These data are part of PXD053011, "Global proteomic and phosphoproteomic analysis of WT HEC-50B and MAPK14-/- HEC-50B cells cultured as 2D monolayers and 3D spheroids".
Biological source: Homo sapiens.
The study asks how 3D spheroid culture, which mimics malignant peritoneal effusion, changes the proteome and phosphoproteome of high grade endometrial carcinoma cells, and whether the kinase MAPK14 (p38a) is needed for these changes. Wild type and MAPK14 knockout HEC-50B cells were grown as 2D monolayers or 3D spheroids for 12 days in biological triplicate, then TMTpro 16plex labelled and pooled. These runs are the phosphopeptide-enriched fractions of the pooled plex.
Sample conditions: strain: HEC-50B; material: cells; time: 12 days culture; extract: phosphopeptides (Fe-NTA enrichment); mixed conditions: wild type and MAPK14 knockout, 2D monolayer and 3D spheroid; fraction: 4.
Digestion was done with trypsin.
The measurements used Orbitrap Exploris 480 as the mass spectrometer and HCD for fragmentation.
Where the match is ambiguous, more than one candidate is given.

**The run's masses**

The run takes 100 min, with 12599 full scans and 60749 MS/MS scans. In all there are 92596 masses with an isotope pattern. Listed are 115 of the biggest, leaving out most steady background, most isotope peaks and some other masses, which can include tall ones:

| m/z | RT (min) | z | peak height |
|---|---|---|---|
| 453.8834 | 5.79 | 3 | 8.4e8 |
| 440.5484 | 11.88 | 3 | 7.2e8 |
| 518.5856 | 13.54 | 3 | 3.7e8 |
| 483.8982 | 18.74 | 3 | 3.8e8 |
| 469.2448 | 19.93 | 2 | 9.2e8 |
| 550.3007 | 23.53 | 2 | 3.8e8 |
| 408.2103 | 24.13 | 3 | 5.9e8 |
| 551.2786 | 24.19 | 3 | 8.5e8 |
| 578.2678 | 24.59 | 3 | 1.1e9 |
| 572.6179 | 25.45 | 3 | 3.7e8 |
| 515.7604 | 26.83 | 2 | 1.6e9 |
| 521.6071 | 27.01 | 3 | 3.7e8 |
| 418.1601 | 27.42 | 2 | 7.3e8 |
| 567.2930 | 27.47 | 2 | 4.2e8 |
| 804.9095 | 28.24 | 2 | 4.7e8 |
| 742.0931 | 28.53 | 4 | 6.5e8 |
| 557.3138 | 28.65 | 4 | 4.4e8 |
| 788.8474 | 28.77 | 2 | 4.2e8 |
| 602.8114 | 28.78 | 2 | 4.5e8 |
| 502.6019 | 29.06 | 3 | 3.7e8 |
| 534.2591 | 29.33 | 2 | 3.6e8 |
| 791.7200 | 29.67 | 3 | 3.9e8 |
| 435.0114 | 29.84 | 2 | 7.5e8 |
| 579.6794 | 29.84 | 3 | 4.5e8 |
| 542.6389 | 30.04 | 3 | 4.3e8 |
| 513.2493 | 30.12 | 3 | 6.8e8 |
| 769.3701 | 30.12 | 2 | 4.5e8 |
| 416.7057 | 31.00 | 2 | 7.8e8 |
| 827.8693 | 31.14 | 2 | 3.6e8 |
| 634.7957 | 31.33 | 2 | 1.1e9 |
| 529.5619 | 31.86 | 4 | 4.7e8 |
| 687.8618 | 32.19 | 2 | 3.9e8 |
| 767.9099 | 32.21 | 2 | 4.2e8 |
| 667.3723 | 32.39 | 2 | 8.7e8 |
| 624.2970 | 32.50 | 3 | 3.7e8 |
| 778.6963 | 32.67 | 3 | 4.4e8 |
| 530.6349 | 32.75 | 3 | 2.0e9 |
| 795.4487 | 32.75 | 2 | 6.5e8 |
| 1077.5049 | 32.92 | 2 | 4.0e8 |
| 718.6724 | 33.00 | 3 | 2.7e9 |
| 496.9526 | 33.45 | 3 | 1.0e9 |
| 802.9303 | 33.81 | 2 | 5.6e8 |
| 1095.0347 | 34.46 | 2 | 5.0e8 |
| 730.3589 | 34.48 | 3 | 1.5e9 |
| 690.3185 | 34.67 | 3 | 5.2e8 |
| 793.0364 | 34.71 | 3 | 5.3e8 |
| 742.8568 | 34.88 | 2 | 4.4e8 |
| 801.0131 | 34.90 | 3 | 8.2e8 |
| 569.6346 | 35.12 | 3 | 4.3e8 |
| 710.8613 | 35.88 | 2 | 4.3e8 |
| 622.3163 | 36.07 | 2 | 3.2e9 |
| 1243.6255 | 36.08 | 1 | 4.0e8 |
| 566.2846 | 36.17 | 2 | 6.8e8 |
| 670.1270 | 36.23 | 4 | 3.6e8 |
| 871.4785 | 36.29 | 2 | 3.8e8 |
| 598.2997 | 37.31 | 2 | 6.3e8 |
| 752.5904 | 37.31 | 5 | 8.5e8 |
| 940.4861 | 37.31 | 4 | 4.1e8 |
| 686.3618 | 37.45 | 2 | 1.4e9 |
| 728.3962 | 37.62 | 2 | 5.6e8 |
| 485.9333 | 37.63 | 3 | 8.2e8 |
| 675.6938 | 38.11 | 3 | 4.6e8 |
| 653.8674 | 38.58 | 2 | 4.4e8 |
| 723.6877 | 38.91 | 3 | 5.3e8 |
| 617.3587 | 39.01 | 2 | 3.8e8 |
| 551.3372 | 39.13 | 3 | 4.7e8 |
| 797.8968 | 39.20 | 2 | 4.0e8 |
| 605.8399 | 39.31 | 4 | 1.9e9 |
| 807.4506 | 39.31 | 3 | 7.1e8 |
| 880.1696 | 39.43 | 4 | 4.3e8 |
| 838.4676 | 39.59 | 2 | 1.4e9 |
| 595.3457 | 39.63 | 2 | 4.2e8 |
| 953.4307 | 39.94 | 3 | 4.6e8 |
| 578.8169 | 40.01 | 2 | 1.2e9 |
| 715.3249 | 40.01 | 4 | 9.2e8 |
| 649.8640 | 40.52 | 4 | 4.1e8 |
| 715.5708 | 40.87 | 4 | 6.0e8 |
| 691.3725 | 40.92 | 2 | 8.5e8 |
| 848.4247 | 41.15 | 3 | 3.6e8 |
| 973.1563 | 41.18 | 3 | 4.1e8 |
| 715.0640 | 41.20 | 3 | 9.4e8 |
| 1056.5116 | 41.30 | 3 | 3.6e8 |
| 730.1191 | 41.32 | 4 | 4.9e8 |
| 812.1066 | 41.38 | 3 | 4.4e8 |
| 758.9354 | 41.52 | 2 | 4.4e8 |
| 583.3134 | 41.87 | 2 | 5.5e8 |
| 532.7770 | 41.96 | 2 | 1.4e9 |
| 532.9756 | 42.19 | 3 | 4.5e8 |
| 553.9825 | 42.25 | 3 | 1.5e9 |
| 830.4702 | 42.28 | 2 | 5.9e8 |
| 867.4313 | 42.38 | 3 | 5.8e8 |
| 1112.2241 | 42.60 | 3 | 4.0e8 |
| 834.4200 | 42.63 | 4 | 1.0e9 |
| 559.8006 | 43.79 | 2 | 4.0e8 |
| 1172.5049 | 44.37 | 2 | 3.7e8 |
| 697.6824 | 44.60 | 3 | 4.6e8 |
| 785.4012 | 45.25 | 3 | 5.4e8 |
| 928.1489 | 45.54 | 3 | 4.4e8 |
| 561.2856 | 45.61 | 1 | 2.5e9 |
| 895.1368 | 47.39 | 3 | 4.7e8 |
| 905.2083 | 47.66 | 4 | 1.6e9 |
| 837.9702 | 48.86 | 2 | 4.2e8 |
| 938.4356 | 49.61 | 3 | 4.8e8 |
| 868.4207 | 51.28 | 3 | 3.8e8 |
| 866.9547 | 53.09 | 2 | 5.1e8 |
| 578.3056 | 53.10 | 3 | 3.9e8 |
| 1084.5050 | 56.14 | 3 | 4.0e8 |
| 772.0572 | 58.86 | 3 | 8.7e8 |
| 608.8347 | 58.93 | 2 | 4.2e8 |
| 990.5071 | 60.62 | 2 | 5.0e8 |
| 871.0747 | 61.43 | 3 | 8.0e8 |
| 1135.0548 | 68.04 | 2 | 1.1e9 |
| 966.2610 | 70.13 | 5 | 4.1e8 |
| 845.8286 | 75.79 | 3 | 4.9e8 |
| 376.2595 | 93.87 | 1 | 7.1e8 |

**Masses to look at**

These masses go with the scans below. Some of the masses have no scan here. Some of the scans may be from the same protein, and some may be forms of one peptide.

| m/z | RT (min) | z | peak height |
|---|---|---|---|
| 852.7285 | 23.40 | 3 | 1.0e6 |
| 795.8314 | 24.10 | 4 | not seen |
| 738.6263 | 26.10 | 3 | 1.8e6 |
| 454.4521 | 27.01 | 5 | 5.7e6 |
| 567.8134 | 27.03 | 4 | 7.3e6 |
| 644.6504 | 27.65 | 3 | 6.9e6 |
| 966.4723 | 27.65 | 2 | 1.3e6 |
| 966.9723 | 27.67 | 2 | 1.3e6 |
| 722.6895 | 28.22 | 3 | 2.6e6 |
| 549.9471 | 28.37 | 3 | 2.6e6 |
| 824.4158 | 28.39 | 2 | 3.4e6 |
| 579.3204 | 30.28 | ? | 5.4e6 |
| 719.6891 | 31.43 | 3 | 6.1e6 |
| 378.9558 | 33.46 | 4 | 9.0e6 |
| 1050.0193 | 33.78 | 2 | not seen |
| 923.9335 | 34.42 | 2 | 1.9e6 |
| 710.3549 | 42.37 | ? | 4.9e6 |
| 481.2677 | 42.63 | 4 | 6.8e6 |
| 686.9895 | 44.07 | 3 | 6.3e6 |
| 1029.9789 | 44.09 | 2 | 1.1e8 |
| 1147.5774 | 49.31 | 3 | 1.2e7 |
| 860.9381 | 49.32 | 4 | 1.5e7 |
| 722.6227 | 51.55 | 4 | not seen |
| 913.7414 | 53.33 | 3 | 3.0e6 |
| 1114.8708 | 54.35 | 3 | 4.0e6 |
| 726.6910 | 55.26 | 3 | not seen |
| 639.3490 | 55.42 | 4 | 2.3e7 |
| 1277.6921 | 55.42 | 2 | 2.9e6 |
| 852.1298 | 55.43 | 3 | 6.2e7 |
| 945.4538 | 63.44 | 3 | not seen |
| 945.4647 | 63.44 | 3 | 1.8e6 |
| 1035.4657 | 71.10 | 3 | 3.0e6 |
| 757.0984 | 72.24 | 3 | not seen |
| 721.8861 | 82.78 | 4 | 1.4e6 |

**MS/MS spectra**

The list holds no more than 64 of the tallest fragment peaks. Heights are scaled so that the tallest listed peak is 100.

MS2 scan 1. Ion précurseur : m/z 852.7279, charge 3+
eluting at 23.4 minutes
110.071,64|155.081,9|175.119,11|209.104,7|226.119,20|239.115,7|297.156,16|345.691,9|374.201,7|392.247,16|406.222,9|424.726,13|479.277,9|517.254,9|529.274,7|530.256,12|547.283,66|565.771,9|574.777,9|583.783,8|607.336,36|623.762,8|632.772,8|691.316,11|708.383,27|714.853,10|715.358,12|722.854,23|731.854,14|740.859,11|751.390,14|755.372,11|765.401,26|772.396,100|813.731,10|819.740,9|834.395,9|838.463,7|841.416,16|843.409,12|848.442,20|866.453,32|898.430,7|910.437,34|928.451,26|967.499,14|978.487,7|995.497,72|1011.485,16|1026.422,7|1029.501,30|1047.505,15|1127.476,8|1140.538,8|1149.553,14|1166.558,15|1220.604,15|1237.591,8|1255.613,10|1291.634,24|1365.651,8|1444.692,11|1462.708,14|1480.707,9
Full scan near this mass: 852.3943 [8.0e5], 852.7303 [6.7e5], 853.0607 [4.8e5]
What each peak is:
175.119: y1
547.283: y5
772.396: y7
1026.422: y9
1127.476: y10
632.772: y11(2+)
392.247: b1
479.277: b2
607.336: b3
708.383: b4
765.401: b5
866.453: b6
995.497: b7
1220.604: b10
1291.634: b11
714.853: b12(2+)
529.274: y5-H2O
530.256: y5-NH3
755.372: y7-NH3
841.416: y8-H3PO4
928.451: y9-H3PO4
1029.501: y10-H3PO4
1166.558: y11-H3PO4
583.783: y11-H3PO4(2+)
623.762: y11-H2O(2+)
1237.591: y12-H3PO4
1365.651: y14-H3PO4
1462.708: y15-H3PO4
731.854: y15-H3PO4(2+)
848.442: b6-H2O
843.409: b15-H3PO4(2+)
838.463: a6
967.499: a7
819.740: prec-H3PO4(3+)
155.081: int(PG)
209.104: int(AH)
226.119: int(PQ)
239.115: int(HT)
297.156: int(PGAA)
110.071: imm(H)
715.358: b12(2+) 13C
Leading candidate: [+304.2071]-SSQTGTEPGAAHTSS[+79.9663]PQPSTSR isolated at M+1 (0.95)
Protein: Activating molecule in BECN1-regulated autophagy protein 1 (AMBRA1, Q9C0C7)

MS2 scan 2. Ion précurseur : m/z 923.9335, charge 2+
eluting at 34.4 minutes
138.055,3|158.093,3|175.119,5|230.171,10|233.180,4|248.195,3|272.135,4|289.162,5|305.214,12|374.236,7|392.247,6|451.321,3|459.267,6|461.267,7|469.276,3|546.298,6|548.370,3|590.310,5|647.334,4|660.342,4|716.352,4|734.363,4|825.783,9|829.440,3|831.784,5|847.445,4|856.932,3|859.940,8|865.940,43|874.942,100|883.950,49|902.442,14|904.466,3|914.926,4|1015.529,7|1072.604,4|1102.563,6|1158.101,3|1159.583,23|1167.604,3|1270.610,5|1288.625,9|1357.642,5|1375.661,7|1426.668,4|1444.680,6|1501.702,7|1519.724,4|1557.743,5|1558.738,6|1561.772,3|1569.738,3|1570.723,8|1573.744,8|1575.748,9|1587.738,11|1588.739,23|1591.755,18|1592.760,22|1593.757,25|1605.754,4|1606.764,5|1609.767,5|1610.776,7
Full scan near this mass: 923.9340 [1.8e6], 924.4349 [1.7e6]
What each peak is:
175.119: y1
289.162: y3
459.267: y5
546.298: y6
660.342: y7
902.442: y10
1015.529: y11
1102.563: y12
1159.583: y13
1288.625: y14
392.247: b1
158.093: y1-NH3
272.135: y3-NH3
1270.610: y14-H2O
1357.642: y15-H3PO4
461.267: b2-H3PO4
590.310: b3-H3PO4
647.334: b4-H3PO4
734.363: b5-H3PO4
847.445: b6-H3PO4
904.466: b7-H3PO4
874.942: prec-H3PO4(2+)
914.926: prec-H2O(2+)
305.214: cleaved tag
Leading candidate: [+304.2071]-SS[+79.9663]EGSLGGQNSGIGGR (0.75); else [+304.2071]-S[+79.9663]SEGSLGGQNSGIGGR (0.25)
Protein: LIM domain-containing protein 1 (LIMD1, Q9UGP4)

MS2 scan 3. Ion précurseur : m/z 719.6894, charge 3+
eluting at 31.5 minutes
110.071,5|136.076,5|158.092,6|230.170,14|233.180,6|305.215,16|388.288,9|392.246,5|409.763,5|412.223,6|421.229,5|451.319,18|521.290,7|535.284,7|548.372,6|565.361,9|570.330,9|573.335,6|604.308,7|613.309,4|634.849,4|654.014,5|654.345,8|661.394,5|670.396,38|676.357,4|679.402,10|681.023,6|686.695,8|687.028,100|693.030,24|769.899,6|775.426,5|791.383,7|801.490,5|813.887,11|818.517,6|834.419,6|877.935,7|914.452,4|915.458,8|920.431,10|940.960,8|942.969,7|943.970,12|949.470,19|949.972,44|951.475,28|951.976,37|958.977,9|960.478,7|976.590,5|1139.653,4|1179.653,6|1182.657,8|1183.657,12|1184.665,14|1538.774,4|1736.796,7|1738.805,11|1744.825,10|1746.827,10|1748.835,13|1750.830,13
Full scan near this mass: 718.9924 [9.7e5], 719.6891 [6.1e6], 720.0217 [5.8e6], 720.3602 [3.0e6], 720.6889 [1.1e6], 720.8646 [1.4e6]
What each peak is:
451.319: y1
818.517: y5
409.763: y5(2+)
976.590: y7
1139.653: y8
570.330: y8(2+)
634.849: y9(2+)
392.246: b1
521.290: b2
801.490: y5-NH3
1538.774: y13-H3PO4
769.899: y13-H3PO4(2+)
834.419: y14-H3PO4(2+)
791.383: b6-H3PO4
920.431: b7-H3PO4
687.028: prec-H3PO4(3+)
136.076: imm(Y)
305.215: cleaved tag
Leading candidate: [+304.2071]-SES[+79.9663]GGSEYGTGPGRK[+304.2071] (0.55); else [+304.2071]-SESGGS[+79.9663]EYGTGPGRK[+304.2071] (0.45)
Protein: Chromodomain-helicase-DNA-binding protein 3 (CHD3, Q12873)

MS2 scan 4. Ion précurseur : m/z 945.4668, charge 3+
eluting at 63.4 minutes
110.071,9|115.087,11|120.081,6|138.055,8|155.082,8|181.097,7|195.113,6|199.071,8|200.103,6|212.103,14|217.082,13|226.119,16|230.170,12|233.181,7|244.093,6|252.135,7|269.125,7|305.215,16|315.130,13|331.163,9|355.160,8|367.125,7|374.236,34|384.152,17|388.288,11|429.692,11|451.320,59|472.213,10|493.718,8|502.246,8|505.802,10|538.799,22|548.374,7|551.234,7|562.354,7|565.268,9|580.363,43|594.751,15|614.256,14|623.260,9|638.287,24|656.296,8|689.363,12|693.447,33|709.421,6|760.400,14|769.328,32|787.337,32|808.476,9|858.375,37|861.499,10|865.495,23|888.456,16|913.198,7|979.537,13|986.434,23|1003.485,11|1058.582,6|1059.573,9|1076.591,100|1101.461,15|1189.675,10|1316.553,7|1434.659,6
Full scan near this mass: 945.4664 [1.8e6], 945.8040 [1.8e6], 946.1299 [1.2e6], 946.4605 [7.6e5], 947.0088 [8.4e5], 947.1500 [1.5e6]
What each peak is:
451.320: y1
580.363: y2
693.447: y3
808.476: y4
865.495: y5
979.537: y6
1076.591: y7
538.799: y7(2+)
1189.675: y8
472.213: b1
656.296: b3
787.337: b4
858.375: b5
986.434: b6
1101.461: b7
1316.553: b10
562.354: y2-H2O
1058.582: y7-H2O
1059.573: y7-NH3
638.287: b3-H2O
689.363: b4-H3PO4
769.328: b4-H2O
760.400: b5-H3PO4
888.456: b6-H3PO4
1003.485: b7-H3PO4
1434.659: b12-H3PO4
199.071: int(SE-H2O)
200.103: int(AQ)
212.103: int(PN)
217.082: int(SE)
244.093: int(QD)
269.125: int(PNG)
315.130: int(AQD)
384.152: int(PNGD)
305.215: cleaved tag
Leading candidate: [+304.2071]-S[+79.9663]PSMAQDSGASELLPNGDLEK[+304.2071] (0.99)
Protein: DNA (cytosine-5)-methyltransferase 3A (DNMT3A, Q9Y6K1)

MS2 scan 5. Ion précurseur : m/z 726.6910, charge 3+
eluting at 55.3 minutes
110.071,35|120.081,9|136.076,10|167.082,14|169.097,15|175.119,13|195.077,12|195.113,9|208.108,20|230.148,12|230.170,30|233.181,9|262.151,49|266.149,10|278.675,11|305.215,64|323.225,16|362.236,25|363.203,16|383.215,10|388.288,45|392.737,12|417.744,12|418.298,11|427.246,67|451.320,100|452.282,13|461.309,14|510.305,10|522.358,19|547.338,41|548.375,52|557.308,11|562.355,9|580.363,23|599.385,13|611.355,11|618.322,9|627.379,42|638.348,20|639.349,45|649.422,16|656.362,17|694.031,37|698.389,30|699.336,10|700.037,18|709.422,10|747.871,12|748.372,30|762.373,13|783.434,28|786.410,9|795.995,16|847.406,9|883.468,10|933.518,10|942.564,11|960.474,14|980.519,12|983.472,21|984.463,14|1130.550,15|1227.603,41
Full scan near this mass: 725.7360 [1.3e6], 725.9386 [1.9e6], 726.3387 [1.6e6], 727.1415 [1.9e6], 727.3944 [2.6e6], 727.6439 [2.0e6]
What each peak is: nothing assigned
Leading candidate: no reliable match

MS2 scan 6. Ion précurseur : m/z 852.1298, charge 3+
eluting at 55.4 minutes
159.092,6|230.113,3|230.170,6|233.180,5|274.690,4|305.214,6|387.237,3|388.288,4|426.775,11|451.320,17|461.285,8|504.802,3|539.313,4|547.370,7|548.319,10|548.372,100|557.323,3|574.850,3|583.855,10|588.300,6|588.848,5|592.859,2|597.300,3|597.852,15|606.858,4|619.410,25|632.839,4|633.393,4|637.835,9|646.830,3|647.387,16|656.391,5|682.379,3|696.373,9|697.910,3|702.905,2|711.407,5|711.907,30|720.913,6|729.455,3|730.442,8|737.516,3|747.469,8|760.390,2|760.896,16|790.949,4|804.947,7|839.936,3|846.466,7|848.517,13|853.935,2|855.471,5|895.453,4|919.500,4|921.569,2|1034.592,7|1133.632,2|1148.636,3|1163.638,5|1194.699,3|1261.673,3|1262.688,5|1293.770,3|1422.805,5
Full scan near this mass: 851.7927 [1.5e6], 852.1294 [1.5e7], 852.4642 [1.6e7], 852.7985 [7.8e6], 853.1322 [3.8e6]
What each peak is:
451.320: y1
548.372: y2
274.690: y2(2+)
619.410: y3
747.469: y4
848.517: y5
1034.592: y6
1163.638: y7
737.516: b1
426.775: b2(2+)
597.300: b5(2+)
696.373: b7(2+)
760.896: b8(2+)
853.935: b9(2+)
729.455: y4-H2O
730.442: y4-NH3
921.569: b3-H3PO4
461.285: b3-H3PO4(2+)
504.802: b4-H3PO4(2+)
548.319: b5-H3PO4(2+)
588.300: b5-H2O(2+)
1194.699: b6-H3PO4
597.852: b6-H3PO4(2+)
637.835: b6-H2O(2+)
1293.770: b7-H3PO4
647.387: b7-H3PO4(2+)
1422.805: b8-H3PO4
711.907: b8-H3PO4(2+)
804.947: b9-H3PO4(2+)
855.471: b10-H3PO4(2+)
895.453: b10-H2O(2+)
919.500: b11-H3PO4(2+)
230.113: int(TQ)
159.092: imm(W)
305.214: cleaved tag
Leading candidate: [+304.2071]-K[+304.2071]DS[+79.9663]SSVVEWTQAPK[+304.2071] (0.95)
Protein: Isoform 2 of TBC1 domain family member 15 (TBC1D15, Q8TC07-2) (or a close relative)

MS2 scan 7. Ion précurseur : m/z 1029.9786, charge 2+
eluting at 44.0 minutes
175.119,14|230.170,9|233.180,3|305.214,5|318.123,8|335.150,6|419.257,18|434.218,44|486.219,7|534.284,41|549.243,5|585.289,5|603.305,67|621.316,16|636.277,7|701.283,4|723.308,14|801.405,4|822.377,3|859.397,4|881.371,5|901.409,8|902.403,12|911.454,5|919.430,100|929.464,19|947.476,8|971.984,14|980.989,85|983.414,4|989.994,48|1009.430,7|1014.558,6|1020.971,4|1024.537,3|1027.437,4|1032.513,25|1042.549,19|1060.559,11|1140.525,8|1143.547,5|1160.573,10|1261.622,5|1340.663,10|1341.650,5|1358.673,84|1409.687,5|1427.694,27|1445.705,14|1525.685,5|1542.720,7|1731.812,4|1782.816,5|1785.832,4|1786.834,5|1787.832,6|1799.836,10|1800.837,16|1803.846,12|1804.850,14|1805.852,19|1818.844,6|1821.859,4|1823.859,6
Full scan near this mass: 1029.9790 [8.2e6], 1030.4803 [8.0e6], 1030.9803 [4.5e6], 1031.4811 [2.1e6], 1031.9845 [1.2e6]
What each peak is:
175.119: y1
335.150: y2
434.218: y3
549.243: y4
636.277: y5
723.308: y6
822.377: y7
919.430: y8
1032.513: y9
1160.573: y10
1261.622: y11
1358.673: y12
1525.685: y13
419.257: b1
534.284: b2
701.283: b3
1027.437: b6
1140.525: b7
318.123: y2-NH3
902.403: y8-NH3
1143.547: y10-NH3
1340.663: y12-H2O
1341.650: y12-NH3
1427.694: y13-H3PO4
1542.720: y14-H3PO4
603.305: b3-H3PO4
801.405: b5-H3PO4
881.371: b5-H2O
929.464: b6-H3PO4
1009.430: b6-H2O
1042.549: b7-H3PO4
980.989: prec-H3PO4(2+)
1020.971: prec-H2O(2+)
486.219: int(PVSSD)
585.289: int(PVSSDV)
305.214: cleaved tag
Leading candidate: [+304.2071]-NDS[+79.9663]PTQIPVSSDVC[+57.0215]R (0.99)
Protein: Isoform 2 of TBC1 domain family member 15 (TBC1D15, Q8TC07-2) (or a close relative)

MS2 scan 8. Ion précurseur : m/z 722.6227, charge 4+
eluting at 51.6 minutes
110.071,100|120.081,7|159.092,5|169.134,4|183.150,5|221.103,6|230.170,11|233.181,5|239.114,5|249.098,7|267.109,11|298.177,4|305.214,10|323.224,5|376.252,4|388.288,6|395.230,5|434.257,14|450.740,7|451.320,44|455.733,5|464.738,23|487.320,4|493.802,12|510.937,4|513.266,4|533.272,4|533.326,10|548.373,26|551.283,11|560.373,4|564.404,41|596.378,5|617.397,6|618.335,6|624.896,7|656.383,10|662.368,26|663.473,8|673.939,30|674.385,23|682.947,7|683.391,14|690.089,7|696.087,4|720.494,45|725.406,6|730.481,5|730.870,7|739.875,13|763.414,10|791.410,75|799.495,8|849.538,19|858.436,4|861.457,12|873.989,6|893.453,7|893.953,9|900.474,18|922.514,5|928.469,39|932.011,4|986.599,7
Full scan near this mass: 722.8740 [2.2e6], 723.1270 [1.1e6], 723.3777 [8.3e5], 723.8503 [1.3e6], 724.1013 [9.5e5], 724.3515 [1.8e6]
What each peak is:
451.320: y1
564.404: y2
663.473: y3
720.494: y4
849.538: y5
986.599: y6
493.802: y6(2+)
656.383: y9(2+)
434.257: b1
533.326: b2
662.368: b3
791.410: b4
928.469: b5
464.738: b5(2+)
513.266: b6(2+)
618.335: b8(2+)
455.733: b5-H2O(2+)
739.875: b11-H3PO4(2+)
763.414: a4
900.474: a5
239.114: int(EH-CO)
249.098: int(EH-H2O)
267.109: int(EH)
298.177: int(PLS)
395.230: int(PPLS)
110.071: imm(H)
305.214: cleaved tag
Leading candidate: [+304.2071]-EVEEHPPLSS[+79.9663]SPVEHEGVLK[+304.2071] (0.40); else [+304.2071]-EVEEHPPLS[+79.9663]SSPVEHEGVLK[+304.2071] (0.30); else [+304.2071]-EVEEHPPLSSS[+79.9663]PVEHEGVLK[+304.2071] (0.25)
Protein: Zinc finger protein 852 (ZNF852, Q6ZMS4)

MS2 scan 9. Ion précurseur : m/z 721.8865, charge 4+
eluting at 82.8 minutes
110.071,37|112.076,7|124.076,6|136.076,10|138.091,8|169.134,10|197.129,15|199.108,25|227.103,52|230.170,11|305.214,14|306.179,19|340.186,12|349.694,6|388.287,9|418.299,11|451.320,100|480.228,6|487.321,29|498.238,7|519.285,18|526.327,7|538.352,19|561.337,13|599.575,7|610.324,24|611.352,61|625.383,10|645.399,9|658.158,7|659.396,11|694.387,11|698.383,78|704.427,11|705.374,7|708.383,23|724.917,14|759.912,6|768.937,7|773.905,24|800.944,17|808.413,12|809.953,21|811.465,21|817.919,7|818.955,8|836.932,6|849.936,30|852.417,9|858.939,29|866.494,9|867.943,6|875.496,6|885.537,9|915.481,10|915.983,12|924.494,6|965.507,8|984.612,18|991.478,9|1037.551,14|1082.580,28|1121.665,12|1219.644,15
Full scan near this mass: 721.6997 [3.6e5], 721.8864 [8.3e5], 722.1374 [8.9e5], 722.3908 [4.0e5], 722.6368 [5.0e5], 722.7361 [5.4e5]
What each peak is:
451.320: y1
611.352: y2
306.179: y2(2+)
698.383: y3
349.694: y3(2+)
811.465: y4
1037.551: y6
519.285: y6(2+)
418.299: b1
1082.580: b7
1219.644: b8
610.324: b8(2+)
708.383: b10(2+)
773.905: b11(2+)
867.943: b13(2+)
924.494: b14(2+)
487.321: b2-H3PO4
852.417: b5-H2O
885.537: b6-H3PO4
965.507: b6-H2O
984.612: b7-H3PO4
1121.665: b8-H3PO4
561.337: b8-H3PO4(2+)
659.396: b10-H3PO4(2+)
724.917: b11-H3PO4(2+)
808.413: b12-H2O(2+)
818.955: b13-H3PO4(2+)
858.939: b13-H2O(2+)
875.496: b14-H3PO4(2+)
915.481: b14-H2O(2+)
169.134: int(PV-CO)
197.129: int(PV)
199.108: int(PT)
227.103: int(PE)
340.186: int(LPE)
110.071: imm(H)
305.214: cleaved tag
915.983: b14-H2O(2+) 13C
Leading candidate: [+304.2071]-LS[+79.9663]PTSLVHPVMSTLPELSC[+57.0215]K[+304.2071] (0.95)
Protein: LIM domain-containing protein 1 (LIMD1, Q9UGP4)

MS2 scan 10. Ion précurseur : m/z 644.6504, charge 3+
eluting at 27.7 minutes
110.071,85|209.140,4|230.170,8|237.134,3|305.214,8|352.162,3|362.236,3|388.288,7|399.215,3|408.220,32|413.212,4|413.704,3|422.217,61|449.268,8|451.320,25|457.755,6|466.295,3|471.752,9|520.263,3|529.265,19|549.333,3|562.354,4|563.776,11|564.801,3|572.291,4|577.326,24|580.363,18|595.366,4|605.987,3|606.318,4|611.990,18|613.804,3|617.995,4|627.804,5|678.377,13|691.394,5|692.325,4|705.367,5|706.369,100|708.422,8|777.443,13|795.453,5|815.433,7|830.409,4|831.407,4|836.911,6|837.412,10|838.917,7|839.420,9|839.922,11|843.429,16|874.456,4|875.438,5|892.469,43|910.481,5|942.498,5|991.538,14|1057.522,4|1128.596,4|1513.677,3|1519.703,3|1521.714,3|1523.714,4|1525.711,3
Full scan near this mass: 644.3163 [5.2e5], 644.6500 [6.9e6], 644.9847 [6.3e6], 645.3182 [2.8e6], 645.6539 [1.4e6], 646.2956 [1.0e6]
What each peak is:
451.320: y1
580.363: y2
708.422: y3
362.236: b1
449.268: b2
577.326: b3
706.369: b4
843.429: b5
422.217: b5(2+)
942.498: b6
471.752: b6(2+)
1057.522: b7
529.265: b7(2+)
562.354: y2-H2O
691.394: y3-NH3
777.443: y4-H3PO4
892.469: y5-H3PO4
991.538: y6-H3PO4
1128.596: y7-H3PO4
564.801: y7-H3PO4(2+)
413.212: b5-H2O(2+)
413.704: b5-NH3(2+)
520.263: b7-H2O(2+)
563.776: b8-H3PO4(2+)
627.804: b9-H3PO4(2+)
692.325: b10-H3PO4(2+)
549.333: a3
678.377: a4
815.433: a5
611.990: prec-H3PO4(3+)
209.140: int(HV-CO)
237.134: int(HV)
352.162: int(HVD)
110.071: imm(H)
305.214: cleaved tag
Leading candidate: [+304.2071]-GSQEHVDS[+79.9663]QEK[+304.2071] (0.99)
Protein: Protein PMS2CL (PMS2CL, Q68D20) (or a close relative)

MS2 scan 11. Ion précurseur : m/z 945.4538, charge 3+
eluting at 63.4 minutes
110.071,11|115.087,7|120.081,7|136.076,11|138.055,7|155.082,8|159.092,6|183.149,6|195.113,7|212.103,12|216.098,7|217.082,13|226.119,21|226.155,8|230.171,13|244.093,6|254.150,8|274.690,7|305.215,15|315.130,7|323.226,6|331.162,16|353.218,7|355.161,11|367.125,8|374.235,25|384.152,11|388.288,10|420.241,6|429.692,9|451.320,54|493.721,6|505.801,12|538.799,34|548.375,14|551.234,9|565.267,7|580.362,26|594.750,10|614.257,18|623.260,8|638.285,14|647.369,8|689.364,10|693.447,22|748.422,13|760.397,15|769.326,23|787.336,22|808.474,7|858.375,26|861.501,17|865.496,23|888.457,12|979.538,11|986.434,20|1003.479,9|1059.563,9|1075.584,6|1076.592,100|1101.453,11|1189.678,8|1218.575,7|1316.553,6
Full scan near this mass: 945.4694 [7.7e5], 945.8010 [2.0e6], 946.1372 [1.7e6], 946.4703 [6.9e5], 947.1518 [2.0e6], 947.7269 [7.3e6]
Same precursor as scan 4 and at about the same time. Recurring here: that scan's y2, y3, y4, y5, y6, y7, y7(2+) and y8.
What each peak is:
451.320: y1
580.362: y2
693.447: y3
808.474: y4
865.496: y5
979.538: y6
1076.592: y7
538.799: y7(2+)
1189.678: y8
787.336: b4
858.375: b5
986.434: b6
1101.453: b7
1316.553: b10
1059.563: y7-NH3
638.285: b3-H2O
689.364: b4-H3PO4
769.326: b4-H2O
760.397: b5-H3PO4
888.457: b6-H3PO4
1003.479: b7-H3PO4
1218.575: b10-H3PO4
212.103: int(PN)
216.098: int(SGA)
217.082: int(SE)
244.093: int(QD)
315.130: int(AQD)
384.152: int(PNGD)
305.215: cleaved tag
Leading candidate: [+304.2071]-S[+79.9663]PSMAQDSGASELLPNGDLEK[+304.2071] (0.90)
Protein: DNA (cytosine-5)-methyltransferase 3A (DNMT3A, Q9Y6K1)

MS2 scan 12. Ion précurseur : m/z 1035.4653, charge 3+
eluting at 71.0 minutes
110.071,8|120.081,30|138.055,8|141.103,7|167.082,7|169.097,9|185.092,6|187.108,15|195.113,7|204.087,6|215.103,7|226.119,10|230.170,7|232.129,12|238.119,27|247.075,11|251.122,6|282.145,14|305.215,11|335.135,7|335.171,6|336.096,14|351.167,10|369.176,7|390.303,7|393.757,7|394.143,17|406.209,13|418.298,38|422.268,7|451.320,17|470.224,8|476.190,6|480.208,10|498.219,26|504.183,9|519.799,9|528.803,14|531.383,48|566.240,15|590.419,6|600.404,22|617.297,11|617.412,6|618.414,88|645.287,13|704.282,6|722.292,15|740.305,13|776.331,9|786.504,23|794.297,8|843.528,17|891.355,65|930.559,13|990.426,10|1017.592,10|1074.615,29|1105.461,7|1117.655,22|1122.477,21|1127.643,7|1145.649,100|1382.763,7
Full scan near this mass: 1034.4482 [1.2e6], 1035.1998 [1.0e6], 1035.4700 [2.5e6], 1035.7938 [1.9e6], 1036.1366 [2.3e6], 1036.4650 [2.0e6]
What each peak is:
232.129: y2
1122.477: y10
418.298: b1
531.383: b2
618.414: b3
786.504: b5
843.528: b6
930.559: b7
1017.592: b8
1074.615: b9
1145.649: b10
215.103: y2-NH3
1105.461: y10-NH3
600.404: b3-H2O
1127.643: b10-H2O
1382.763: b13-H3PO4
390.303: a1
590.419: a3
1117.655: a10
141.103: int(PA-CO)
167.082: int(SP-H2O)
169.097: int(PA)
185.092: int(SP)
195.113: int(PP)
226.119: int(PAG)
247.075: int(MD)
282.145: int(SPP)
336.096: int(PAS[+79.9663])
369.176: int(SSPP)
394.143: int(FMD)
498.219: int(PPSSE)
504.183: int(PAS[+79.9663]PA)
645.287: int(PPSSEF)
120.081: imm(F)
305.215: cleaved tag
Leading candidate: [+304.2071]-LLSPAGSSGAPAS[+79.9663]PAC[+57.0215]SSPPSSEFMDVN (0.55); else [+304.2071]-LLSPAGSSGAPASPAC[+57.0215]SS[+79.9663]PPSSEFMDVN (0.25); else [+304.2071]-LLSPAGSSGAPASPAC[+57.0215]S[+79.9663]SPPSSEFMDVN (0.05)
Protein: Ubiquitin carboxyl-terminal hydrolase 11 (USP11, P51784)

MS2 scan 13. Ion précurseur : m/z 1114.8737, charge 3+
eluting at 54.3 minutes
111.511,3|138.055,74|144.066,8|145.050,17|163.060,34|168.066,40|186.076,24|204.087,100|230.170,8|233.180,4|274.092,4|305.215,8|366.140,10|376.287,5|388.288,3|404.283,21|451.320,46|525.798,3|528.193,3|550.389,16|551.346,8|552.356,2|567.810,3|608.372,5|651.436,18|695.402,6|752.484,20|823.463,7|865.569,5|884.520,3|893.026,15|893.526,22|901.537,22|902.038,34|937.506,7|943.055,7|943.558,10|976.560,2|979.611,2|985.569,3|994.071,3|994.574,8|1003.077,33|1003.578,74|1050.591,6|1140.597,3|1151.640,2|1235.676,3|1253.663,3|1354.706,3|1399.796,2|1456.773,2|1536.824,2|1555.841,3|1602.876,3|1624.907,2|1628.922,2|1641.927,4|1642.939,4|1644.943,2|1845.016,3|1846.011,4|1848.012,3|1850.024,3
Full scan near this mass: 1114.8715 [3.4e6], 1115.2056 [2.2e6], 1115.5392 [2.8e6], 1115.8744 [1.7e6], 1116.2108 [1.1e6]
What each peak is:
451.320: y1
550.389: y2
651.436: y3
752.484: y4
865.569: y5
979.611: y6
404.283: b1
551.346: b2
608.372: b3
695.402: b4
823.463: b5
937.506: b6
1050.591: b7
1151.640: b8
376.287: a1
138.055: HexNAc fragment oxonium
144.066: HexNAc fragment oxonium
168.066: HexNAc-2H2O oxonium
186.076: HexNAc-H2O oxonium
204.087: HexNAc oxonium
366.140: HexHexNAc oxonium
528.193: Hex2HexNAc oxonium
901.537: Y0(2+)
1003.077: Y1(2+)
305.215: cleaved tag
902.038: Y0(2+) 13C
1003.578: Y1(2+) 13C
Leading candidate: [+304.2071]-VFGSQNLTTVK[+304.2071], glycosylated (about 1541 Da of glycan, composition uncertain) (0.90)
Protein: Hypoxia up-regulated protein 1 (HYOU1, Q9Y4L1)

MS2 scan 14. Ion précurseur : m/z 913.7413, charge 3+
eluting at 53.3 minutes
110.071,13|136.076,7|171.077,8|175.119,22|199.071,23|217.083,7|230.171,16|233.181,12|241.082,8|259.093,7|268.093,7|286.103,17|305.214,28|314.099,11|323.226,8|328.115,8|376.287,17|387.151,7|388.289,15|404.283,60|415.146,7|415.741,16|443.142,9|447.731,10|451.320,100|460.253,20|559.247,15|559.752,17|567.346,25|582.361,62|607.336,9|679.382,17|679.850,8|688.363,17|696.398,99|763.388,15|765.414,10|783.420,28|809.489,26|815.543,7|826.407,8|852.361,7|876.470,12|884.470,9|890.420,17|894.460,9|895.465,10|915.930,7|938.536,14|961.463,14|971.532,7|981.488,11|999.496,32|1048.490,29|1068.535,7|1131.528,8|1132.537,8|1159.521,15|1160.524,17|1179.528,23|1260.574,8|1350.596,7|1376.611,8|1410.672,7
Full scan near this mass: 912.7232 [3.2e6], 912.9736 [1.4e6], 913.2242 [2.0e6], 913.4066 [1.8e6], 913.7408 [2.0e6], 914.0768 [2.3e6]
What each peak is:
451.320: y1
582.361: y2
809.489: y4
938.536: y5
404.283: b1
567.346: b2
783.420: b4
999.496: b6
1159.521: b7
1260.574: b8
679.382: y3-NH3
765.414: b4-H2O
894.460: b5-H2O
981.488: b6-H2O
376.287: a1
1131.528: a7
199.071: int(ES-H2O)
217.083: int(ES)
241.082: int(EE-H2O)
259.093: int(EE)
136.076: imm(Y)
305.214: cleaved tag
895.465: b5-H2O 13C
1132.537: a7 13C
1160.524: b7 13C
Leading candidate: [+304.2071]-VYESESC[+57.0215]TDS[+79.9663]EEELNMK[+304.2071] isolated at M+1 (0.95)
Protein: DNA polymerase delta subunit 3 (POLD3, Q15054)

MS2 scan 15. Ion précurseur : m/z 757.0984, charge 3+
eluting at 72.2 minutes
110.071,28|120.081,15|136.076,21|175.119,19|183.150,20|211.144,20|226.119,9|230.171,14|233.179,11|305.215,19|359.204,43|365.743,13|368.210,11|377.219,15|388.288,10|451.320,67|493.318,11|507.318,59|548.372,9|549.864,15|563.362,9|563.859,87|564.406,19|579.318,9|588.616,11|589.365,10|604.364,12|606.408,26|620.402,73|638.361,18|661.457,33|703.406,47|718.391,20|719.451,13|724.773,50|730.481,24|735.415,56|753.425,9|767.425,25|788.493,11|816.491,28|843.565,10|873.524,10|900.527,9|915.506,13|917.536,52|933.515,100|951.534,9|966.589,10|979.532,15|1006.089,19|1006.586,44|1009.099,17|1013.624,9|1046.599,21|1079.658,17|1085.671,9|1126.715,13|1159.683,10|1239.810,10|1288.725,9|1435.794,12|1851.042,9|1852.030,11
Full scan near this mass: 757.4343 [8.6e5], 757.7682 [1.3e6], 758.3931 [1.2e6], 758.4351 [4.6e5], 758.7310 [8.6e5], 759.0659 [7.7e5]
What each peak is:
451.320: y1
564.406: y2
661.457: y3
589.365: b3
703.406: b5
816.491: b6
917.536: b7
730.481: y4-H3PO4
365.743: y4-H3PO4(2+)
843.565: y5-H3PO4
1435.794: y10-H2O
718.391: y10-H2O(2+)
788.493: a6
305.215: cleaved tag
Leading candidate: [+304.2071]-GLNGGITPLNSIS[+79.9663]PLK[+304.2071] (0.99)
Protein: Cytoplasmic polyadenylation element-binding protein 4 (CPEB4, Q17RY0)

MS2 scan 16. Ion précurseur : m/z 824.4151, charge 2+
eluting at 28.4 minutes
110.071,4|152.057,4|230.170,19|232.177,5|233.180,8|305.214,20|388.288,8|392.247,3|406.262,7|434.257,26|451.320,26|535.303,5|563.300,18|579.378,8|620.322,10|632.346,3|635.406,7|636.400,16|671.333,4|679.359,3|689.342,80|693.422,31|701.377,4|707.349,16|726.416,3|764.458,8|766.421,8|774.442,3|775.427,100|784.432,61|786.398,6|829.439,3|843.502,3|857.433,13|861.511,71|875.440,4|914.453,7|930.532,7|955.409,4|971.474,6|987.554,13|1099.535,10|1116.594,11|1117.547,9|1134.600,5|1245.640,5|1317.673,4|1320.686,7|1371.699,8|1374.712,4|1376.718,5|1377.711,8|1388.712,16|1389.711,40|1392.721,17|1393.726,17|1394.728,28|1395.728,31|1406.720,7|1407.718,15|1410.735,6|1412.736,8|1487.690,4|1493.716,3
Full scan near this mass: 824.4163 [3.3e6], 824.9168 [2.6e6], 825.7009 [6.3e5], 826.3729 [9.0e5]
What each peak is:
451.320: y1
579.378: y2
636.400: y3
693.422: y4
764.458: y5
861.511: y6
434.257: b1
563.300: b2
620.322: b3
955.409: b6
930.532: y7-H3PO4
987.554: y8-H3PO4
1116.594: y9-H3PO4
689.342: b4-H3PO4
786.398: b5-H3PO4
857.433: b6-H3PO4
914.453: b7-H3PO4
971.474: b8-H3PO4
1099.535: b9-H3PO4
406.262: a1
535.303: a2
775.427: prec-H3PO4(2+)
305.214: cleaved tag
Leading candidate: [+304.2071]-EEGS[+79.9663]PAGGQK[+304.2071] (0.99)
Protein: DNA (cytosine-5)-methyltransferase 3A (DNMT3A, Q9Y6K1)

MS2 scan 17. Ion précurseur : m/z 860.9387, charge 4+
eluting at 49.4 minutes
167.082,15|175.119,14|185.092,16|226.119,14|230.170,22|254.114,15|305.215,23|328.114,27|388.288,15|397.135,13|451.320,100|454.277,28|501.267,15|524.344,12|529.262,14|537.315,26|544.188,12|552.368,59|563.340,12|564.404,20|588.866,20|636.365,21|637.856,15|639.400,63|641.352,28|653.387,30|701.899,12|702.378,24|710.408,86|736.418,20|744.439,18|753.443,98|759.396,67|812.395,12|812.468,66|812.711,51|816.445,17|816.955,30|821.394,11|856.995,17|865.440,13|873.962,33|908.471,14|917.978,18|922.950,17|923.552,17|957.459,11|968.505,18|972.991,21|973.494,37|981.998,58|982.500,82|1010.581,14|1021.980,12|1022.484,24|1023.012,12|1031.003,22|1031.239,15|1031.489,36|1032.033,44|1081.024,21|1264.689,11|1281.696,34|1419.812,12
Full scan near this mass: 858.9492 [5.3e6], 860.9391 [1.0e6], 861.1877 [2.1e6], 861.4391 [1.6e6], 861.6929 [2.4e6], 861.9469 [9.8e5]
What each peak is:
451.320: y1
552.368: y2
639.400: y3
753.443: y4
923.552: y6
1010.581: y7
1281.696: y10
641.352: y10(2+)
637.856: b6(2+)
702.378: b7(2+)
759.396: b8(2+)
865.440: b10(2+)
922.950: b11(2+)
736.418: y4-NH3
524.344: b5-H3PO4(2+)
588.866: b6-H3PO4(2+)
653.387: b7-H3PO4(2+)
1419.812: b8-H3PO4
710.408: b8-H3PO4(2+)
816.445: b10-H3PO4(2+)
873.962: b11-H3PO4(2+)
957.459: b12-H2O(2+)
981.998: b13-H3PO4(2+)
1021.980: b13-H2O(2+)
1022.484: b13-NH3(2+)
167.082: int(PS-H2O)
185.092: int(PS)
328.114: int(PDD)
529.262: int(PSSSGI)
544.188: int(PDDSE)
305.215: cleaved tag
982.500: b13-H3PO4(2+) 13C
Leading candidate: [+304.2071]-GK[+304.2071]LS[+79.9663]AEENPDDSEVPSSSGINSTK[+304.2071] (0.99)
Protein: General transcription factor 3C polypeptide 3 (GTF3C3, Q9Y5Q9)

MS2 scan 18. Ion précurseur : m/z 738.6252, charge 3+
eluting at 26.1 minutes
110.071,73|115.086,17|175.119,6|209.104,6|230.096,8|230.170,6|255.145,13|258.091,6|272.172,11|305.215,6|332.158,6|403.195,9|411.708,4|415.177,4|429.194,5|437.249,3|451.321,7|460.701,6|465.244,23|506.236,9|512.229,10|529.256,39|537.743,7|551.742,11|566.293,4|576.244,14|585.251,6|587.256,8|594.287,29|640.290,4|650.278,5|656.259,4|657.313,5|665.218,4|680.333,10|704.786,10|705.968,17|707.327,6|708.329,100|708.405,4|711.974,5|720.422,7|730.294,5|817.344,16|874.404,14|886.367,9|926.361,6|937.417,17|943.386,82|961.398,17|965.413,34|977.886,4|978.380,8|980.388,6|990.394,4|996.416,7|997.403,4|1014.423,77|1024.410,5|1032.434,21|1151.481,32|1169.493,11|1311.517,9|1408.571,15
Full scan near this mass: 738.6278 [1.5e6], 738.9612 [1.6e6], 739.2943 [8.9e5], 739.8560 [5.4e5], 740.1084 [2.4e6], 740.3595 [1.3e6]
What each peak is:
175.119: y1
272.172: y2
529.256: y4
657.313: y5
817.344: y6
465.244: b1
594.287: b2
708.329: b3
965.413: b5
551.742: b6(2+)
587.256: b7(2+)
255.145: y2-NH3
415.177: y3-NH3
512.229: y4-NH3
640.290: y5-NH3
886.367: y7-H3PO4
943.386: y8-H3PO4
1014.423: y9-H3PO4
1151.481: y10-H3PO4
576.244: y10-H3PO4(2+)
1311.517: y11-H3PO4
656.259: y11-H3PO4(2+)
1408.571: y12-H3PO4
704.786: y12-H3PO4(2+)
650.278: b9-H3PO4(2+)
730.294: b10-H3PO4(2+)
437.249: a1
566.293: a2
680.333: a3
937.417: a5
705.968: prec-H3PO4(3+)
209.104: int(HA)
230.096: int(PC[+57.0215]-CO)
258.091: int(PC[+57.0215])
110.071: imm(H)
305.215: cleaved tag
Leading candidate: [+304.2071]-C[+57.0215]ENPC[+57.0215]HAGS[+79.9663]C[+57.0215]QPC[+57.0215]PR (0.99)
Protein: NF-X1-type zinc finger protein NFXL1 (NFXL1, Q6ZNB6)

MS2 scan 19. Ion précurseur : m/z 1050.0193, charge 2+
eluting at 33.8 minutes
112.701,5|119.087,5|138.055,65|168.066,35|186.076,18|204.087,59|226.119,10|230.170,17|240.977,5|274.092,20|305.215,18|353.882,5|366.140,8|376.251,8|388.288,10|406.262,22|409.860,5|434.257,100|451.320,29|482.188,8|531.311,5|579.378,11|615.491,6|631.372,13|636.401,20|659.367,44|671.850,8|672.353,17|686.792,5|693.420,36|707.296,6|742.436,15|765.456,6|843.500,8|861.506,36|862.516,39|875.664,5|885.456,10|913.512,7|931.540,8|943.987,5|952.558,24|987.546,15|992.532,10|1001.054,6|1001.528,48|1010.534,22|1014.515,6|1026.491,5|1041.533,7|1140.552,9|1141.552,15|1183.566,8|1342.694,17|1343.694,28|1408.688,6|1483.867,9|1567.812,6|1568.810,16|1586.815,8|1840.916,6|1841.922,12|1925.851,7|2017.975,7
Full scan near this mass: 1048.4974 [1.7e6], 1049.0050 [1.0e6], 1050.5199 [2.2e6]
Compared with scan 16, this peptide measures about 451.21 Da heavier. Shared peaks include scan 16's b1, y1, y2, y3, y4 and y6. Moved by the same mass: scan 16's b2 to 1014.515 (b6 here).
What each peak is:
451.320: y1
579.378: y2
636.401: y3
693.420: y4
861.506: y6
434.257: b1
531.311: b2
659.367: b3
885.456: b5
1014.515: b6
987.546: y8-H3PO4
1342.694: y11-H3PO4
671.850: y11-H3PO4(2+)
1567.812: y13-H3PO4
1140.552: b8-H3PO4
406.262: a1
631.372: a3
226.119: int(PAG)
305.215: cleaved tag
862.516: y6 13C
Leading candidate: [+304.2071]-EPQPEEGS[+79.9663]PAGGQK[+304.2071] (0.99)
Protein: DNA (cytosine-5)-methyltransferase 3A (DNMT3A, Q9Y6K1)

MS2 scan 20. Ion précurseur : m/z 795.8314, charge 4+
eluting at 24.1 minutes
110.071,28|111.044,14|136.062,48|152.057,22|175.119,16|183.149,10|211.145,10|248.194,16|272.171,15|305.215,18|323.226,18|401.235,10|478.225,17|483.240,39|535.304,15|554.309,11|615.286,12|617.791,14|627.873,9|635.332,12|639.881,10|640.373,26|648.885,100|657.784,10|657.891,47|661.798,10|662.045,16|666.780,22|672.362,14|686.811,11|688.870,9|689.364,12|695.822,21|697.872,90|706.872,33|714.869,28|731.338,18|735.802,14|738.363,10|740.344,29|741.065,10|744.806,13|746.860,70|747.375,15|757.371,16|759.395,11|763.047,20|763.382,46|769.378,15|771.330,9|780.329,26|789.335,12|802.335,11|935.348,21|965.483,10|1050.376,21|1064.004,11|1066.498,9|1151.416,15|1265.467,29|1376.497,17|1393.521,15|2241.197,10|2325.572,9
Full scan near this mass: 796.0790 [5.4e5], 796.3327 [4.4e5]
What each peak is:
175.119: y1
478.225: y4
615.286: y5
935.348: y7
1050.376: y8
1151.416: y9
1265.467: y10
1393.521: y11
802.335: y13(2+)
535.304: b2
672.362: b3
759.395: b4
666.780: b9(2+)
789.335: b12(2+)
1376.497: y11-NH3
965.483: b6-H3PO4
483.240: b6-H3PO4(2+)
617.791: b9-H3PO4(2+)
657.784: b9-H2O(2+)
744.806: b11-H2O(2+)
740.344: b12-H3PO4(2+)
780.329: b12-H2O(2+)
771.330: prec-H3PO4(4+)
110.071: imm(H)
305.215: cleaved tag
Leading candidate: [+304.2071]-TEHSHS[+79.9663]PGDSSAPIQNTDC[+57.0215]C[+57.0215]HSSER (0.98)
Protein: Zinc finger protein Rlf (RLF, Q13129)

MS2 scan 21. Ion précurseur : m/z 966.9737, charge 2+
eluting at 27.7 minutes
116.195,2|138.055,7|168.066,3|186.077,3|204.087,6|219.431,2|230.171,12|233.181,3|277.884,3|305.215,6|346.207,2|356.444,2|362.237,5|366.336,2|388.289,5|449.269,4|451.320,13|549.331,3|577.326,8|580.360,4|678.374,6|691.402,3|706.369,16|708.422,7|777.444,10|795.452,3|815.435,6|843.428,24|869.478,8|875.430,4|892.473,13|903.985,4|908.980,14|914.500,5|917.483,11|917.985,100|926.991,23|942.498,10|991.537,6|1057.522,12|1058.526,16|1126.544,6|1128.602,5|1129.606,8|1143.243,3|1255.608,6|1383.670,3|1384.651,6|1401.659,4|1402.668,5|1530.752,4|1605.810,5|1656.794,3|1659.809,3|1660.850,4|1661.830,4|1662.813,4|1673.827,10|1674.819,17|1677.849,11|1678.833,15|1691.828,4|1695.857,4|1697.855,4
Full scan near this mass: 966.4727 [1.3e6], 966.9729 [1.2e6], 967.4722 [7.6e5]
What each peak is:
451.320: y1
580.360: y2
708.422: y3
362.237: b1
449.269: b2
577.326: b3
706.369: b4
843.428: b5
942.498: b6
1057.522: b7
777.444: y4-H3PO4
892.473: y5-H3PO4
991.537: y6-H3PO4
1128.602: y7-H3PO4
1126.544: b8-H3PO4
549.331: a3
678.374: a4
815.435: a5
914.500: a6
917.483: prec-H3PO4(2+)
305.215: cleaved tag
917.985: prec-H3PO4(2+) 13C
1058.526: b7 13C
1129.606: y7-H3PO4 13C
Leading candidate: [+304.2071]-GSQEHVDS[+79.9663]QEK[+304.2071] isolated at M+1 (0.99)
Protein: Protein PMS2CL (PMS2CL, Q68D20) (or a close relative)

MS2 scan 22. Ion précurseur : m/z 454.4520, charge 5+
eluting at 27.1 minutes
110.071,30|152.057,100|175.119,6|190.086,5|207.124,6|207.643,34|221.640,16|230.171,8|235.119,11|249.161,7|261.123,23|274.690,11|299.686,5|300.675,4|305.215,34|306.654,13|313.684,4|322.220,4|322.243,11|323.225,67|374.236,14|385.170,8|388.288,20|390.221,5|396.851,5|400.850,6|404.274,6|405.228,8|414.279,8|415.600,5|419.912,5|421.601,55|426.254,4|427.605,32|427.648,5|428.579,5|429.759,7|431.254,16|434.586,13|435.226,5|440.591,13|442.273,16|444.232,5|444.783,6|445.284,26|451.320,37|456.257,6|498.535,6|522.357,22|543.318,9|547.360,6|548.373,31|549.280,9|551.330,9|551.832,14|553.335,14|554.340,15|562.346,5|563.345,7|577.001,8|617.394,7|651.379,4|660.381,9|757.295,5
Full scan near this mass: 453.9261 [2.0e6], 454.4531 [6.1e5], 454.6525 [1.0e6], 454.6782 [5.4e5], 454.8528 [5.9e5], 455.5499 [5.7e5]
What each peak is:
451.320: y1
548.373: y2
274.690: y2(2+)
442.273: b1
221.640: b1(2+)
543.318: b2
444.232: b5(2+)
660.381: b6(2+)
440.591: b6(3+)
617.394: y3-H3PO4
426.254: y5-H3PO4(2+)
313.684: b3-H2O(2+)
435.226: b5-H2O(2+)
651.379: b6-H2O(2+)
414.279: a1
110.071: imm(H)
305.215: cleaved tag
Leading candidate: [+304.2071]-HTTENK[+304.2071]PHS[+79.9663]PK[+304.2071] (0.95)
Protein: Protein PMS2CL (PMS2CL, Q68D20) (or a close relative)

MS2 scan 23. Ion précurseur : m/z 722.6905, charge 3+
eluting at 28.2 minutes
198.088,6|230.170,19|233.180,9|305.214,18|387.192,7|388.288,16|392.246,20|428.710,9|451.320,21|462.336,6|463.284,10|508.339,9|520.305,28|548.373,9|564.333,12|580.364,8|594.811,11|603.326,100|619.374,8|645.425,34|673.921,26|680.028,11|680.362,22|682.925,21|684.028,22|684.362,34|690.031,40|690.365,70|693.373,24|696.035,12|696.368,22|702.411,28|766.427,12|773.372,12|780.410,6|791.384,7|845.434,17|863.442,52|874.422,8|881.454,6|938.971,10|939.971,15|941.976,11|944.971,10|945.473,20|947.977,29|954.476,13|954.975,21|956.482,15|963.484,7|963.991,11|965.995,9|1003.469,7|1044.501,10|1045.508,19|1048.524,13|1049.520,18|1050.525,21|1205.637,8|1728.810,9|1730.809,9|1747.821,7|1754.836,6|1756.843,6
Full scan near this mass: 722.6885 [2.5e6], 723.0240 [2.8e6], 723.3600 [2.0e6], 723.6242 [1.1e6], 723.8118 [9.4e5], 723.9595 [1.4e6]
What each peak is:
451.320: y1
580.364: y2
766.427: y4
1205.637: y8
603.326: y8(2+)
392.246: b1
463.284: b2
564.333: b3
693.373: b4
780.410: b5
594.811: y8-NH3(2+)
863.442: b6-H3PO4
690.031: prec-H3PO4(3+)
305.214: cleaved tag
690.365: prec-H3PO4(3+) 13C
Leading candidate: [+304.2071]-SATEST[+79.9663]PGERGEEK[+304.2071] (0.95)
Protein: Chromodomain-helicase-DNA-binding protein 3 (CHD3, Q12873)

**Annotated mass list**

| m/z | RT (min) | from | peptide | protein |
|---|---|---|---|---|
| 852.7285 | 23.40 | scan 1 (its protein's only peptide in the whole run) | [+304.2071]-SSQTGTEPGAAHTSS[+79.9663]PQPSTSR isolated at M+1 | AMBRA1 (rests on one peptide) |
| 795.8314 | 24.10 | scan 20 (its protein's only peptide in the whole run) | [+304.2071]-TEHSHS[+79.9663]PGDSSAPIQNTDC[+57.0215]C[+57.0215]HSSER | RLF (rests on one peptide) |
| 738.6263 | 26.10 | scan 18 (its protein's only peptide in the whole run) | [+304.2071]-C[+57.0215]ENPC[+57.0215]HAGS[+79.9663]C[+57.0215]QPC[+57.0215]PR | NFXL1 (rests on one peptide) |
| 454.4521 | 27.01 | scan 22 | [+304.2071]-HTTENK[+304.2071]PHS[+79.9663]PK[+304.2071] | PMS2CL (or a close relative) |
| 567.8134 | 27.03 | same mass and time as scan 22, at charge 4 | [+304.2071]-HTTENK[+304.2071]PHS[+79.9663]PK[+304.2071] | PMS2CL (or a close relative) |
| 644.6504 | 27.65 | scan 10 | [+304.2071]-GSQEHVDS[+79.9663]QEK[+304.2071] | PMS2CL (or a close relative) |
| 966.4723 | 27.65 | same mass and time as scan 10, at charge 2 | [+304.2071]-GSQEHVDS[+79.9663]QEK[+304.2071] | PMS2CL (or a close relative) |
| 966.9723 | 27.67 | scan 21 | [+304.2071]-GSQEHVDS[+79.9663]QEK[+304.2071] isolated at M+1 | PMS2CL (or a close relative) |
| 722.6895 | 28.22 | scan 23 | [+304.2071]-SATEST[+79.9663]PGERGEEK[+304.2071] | CHD3 |
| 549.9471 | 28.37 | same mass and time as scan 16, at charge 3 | [+304.2071]-EEGS[+79.9663]PAGGQK[+304.2071] | DNMT3A |
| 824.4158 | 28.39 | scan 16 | [+304.2071]-EEGS[+79.9663]PAGGQK[+304.2071] | DNMT3A |
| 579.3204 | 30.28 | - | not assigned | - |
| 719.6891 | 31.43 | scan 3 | [+304.2071]-SES[+79.9663]GGSEYGTGPGRK[+304.2071] (site uncertain) | CHD3 |
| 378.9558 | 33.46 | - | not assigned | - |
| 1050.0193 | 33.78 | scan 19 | [+304.2071]-EPQPEEGS[+79.9663]PAGGQK[+304.2071] | DNMT3A |
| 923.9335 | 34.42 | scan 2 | [+304.2071]-SS[+79.9663]EGSLGGQNSGIGGR (site uncertain) | LIMD1 |
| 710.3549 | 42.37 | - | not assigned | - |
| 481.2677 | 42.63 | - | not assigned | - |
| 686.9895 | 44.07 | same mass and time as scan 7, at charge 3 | [+304.2071]-NDS[+79.9663]PTQIPVSSDVC[+57.0215]R | TBC1D15 (or a close relative) |
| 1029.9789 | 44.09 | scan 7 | [+304.2071]-NDS[+79.9663]PTQIPVSSDVC[+57.0215]R | TBC1D15 (or a close relative) |
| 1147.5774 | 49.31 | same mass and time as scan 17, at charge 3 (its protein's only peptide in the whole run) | [+304.2071]-GK[+304.2071]LS[+79.9663]AEENPDDSEVPSSSGINSTK[+304.2071] | GTF3C3 (rests on one peptide) |
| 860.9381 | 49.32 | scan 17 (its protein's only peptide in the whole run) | [+304.2071]-GK[+304.2071]LS[+79.9663]AEENPDDSEVPSSSGINSTK[+304.2071] | GTF3C3 (rests on one peptide) |
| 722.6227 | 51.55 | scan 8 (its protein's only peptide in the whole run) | [+304.2071]-EVEEHPPLSS[+79.9663]SPVEHEGVLK[+304.2071] (site uncertain) | ZNF852 (rests on one peptide) |
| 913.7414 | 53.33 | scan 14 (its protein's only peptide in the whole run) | [+304.2071]-VYESESC[+57.0215]TDS[+79.9663]EEELNMK[+304.2071] isolated at M+1 | POLD3 (rests on one peptide) |
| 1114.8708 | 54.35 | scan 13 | [+304.2071]-VFGSQNLTTVK[+304.2071] with an N-glycan of about 1541 Da, composition not settled | HYOU1 |
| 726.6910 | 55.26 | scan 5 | not assigned | - |
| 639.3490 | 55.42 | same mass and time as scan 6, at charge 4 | [+304.2071]-K[+304.2071]DS[+79.9663]SSVVEWTQAPK[+304.2071] | TBC1D15 (or a close relative) |
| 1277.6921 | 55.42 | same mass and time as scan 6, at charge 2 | [+304.2071]-K[+304.2071]DS[+79.9663]SSVVEWTQAPK[+304.2071] | TBC1D15 (or a close relative) |
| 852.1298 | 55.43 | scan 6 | [+304.2071]-K[+304.2071]DS[+79.9663]SSVVEWTQAPK[+304.2071] | TBC1D15 (or a close relative) |
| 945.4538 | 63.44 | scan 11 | [+304.2071]-S[+79.9663]PSMAQDSGASELLPNGDLEK[+304.2071] | DNMT3A |
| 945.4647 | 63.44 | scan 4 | [+304.2071]-S[+79.9663]PSMAQDSGASELLPNGDLEK[+304.2071] | DNMT3A |
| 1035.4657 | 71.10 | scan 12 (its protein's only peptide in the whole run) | [+304.2071]-LLSPAGSSGAPAS[+79.9663]PAC[+57.0215]SSPPSSEFMDVN (site uncertain) | USP11 (rests on one peptide) |
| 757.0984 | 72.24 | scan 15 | [+304.2071]-GLNGGITPLNSIS[+79.9663]PLK[+304.2071] | CPEB4 |
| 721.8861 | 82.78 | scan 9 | [+304.2071]-LS[+79.9663]PTSLVHPVMSTLPELSC[+57.0215]K[+304.2071] | LIMD1 |

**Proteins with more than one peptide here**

- Scans 2 and 9: 2 peptides of LIM domain-containing protein 1 (LIMD1, Q9UGP4). These scans cover residues 239-254 and 383-402 of its 676 residues.
- Scans 3 and 23: 2 peptides of Chromodomain-helicase-DNA-binding protein 3 (CHD3, Q12873). These scans cover residues 88-102 and 1641-1654 of its 2000 residues.
- Scans 4, 11, 16 and 19: 3 peptides of DNA (cytosine-5)-methyltransferase 3A (DNMT3A, Q9Y6K1). These scans cover residues 75-95 and 98-111 of its 912 residues.
- Scans 6 and 7: 2 peptides of Isoform 2 of TBC1 domain family member 15 (TBC1D15, Q8TC07-2). These scans cover residues 68-81 and 656-670 of its 674 residues. Each could also come from a close relative.
- Scans 10, 21 and 22: 2 peptides of Protein PMS2CL (PMS2CL, Q68D20). These scans cover residues 42-52 and 142-152 of its 193 residues. Each could also come from a close relative.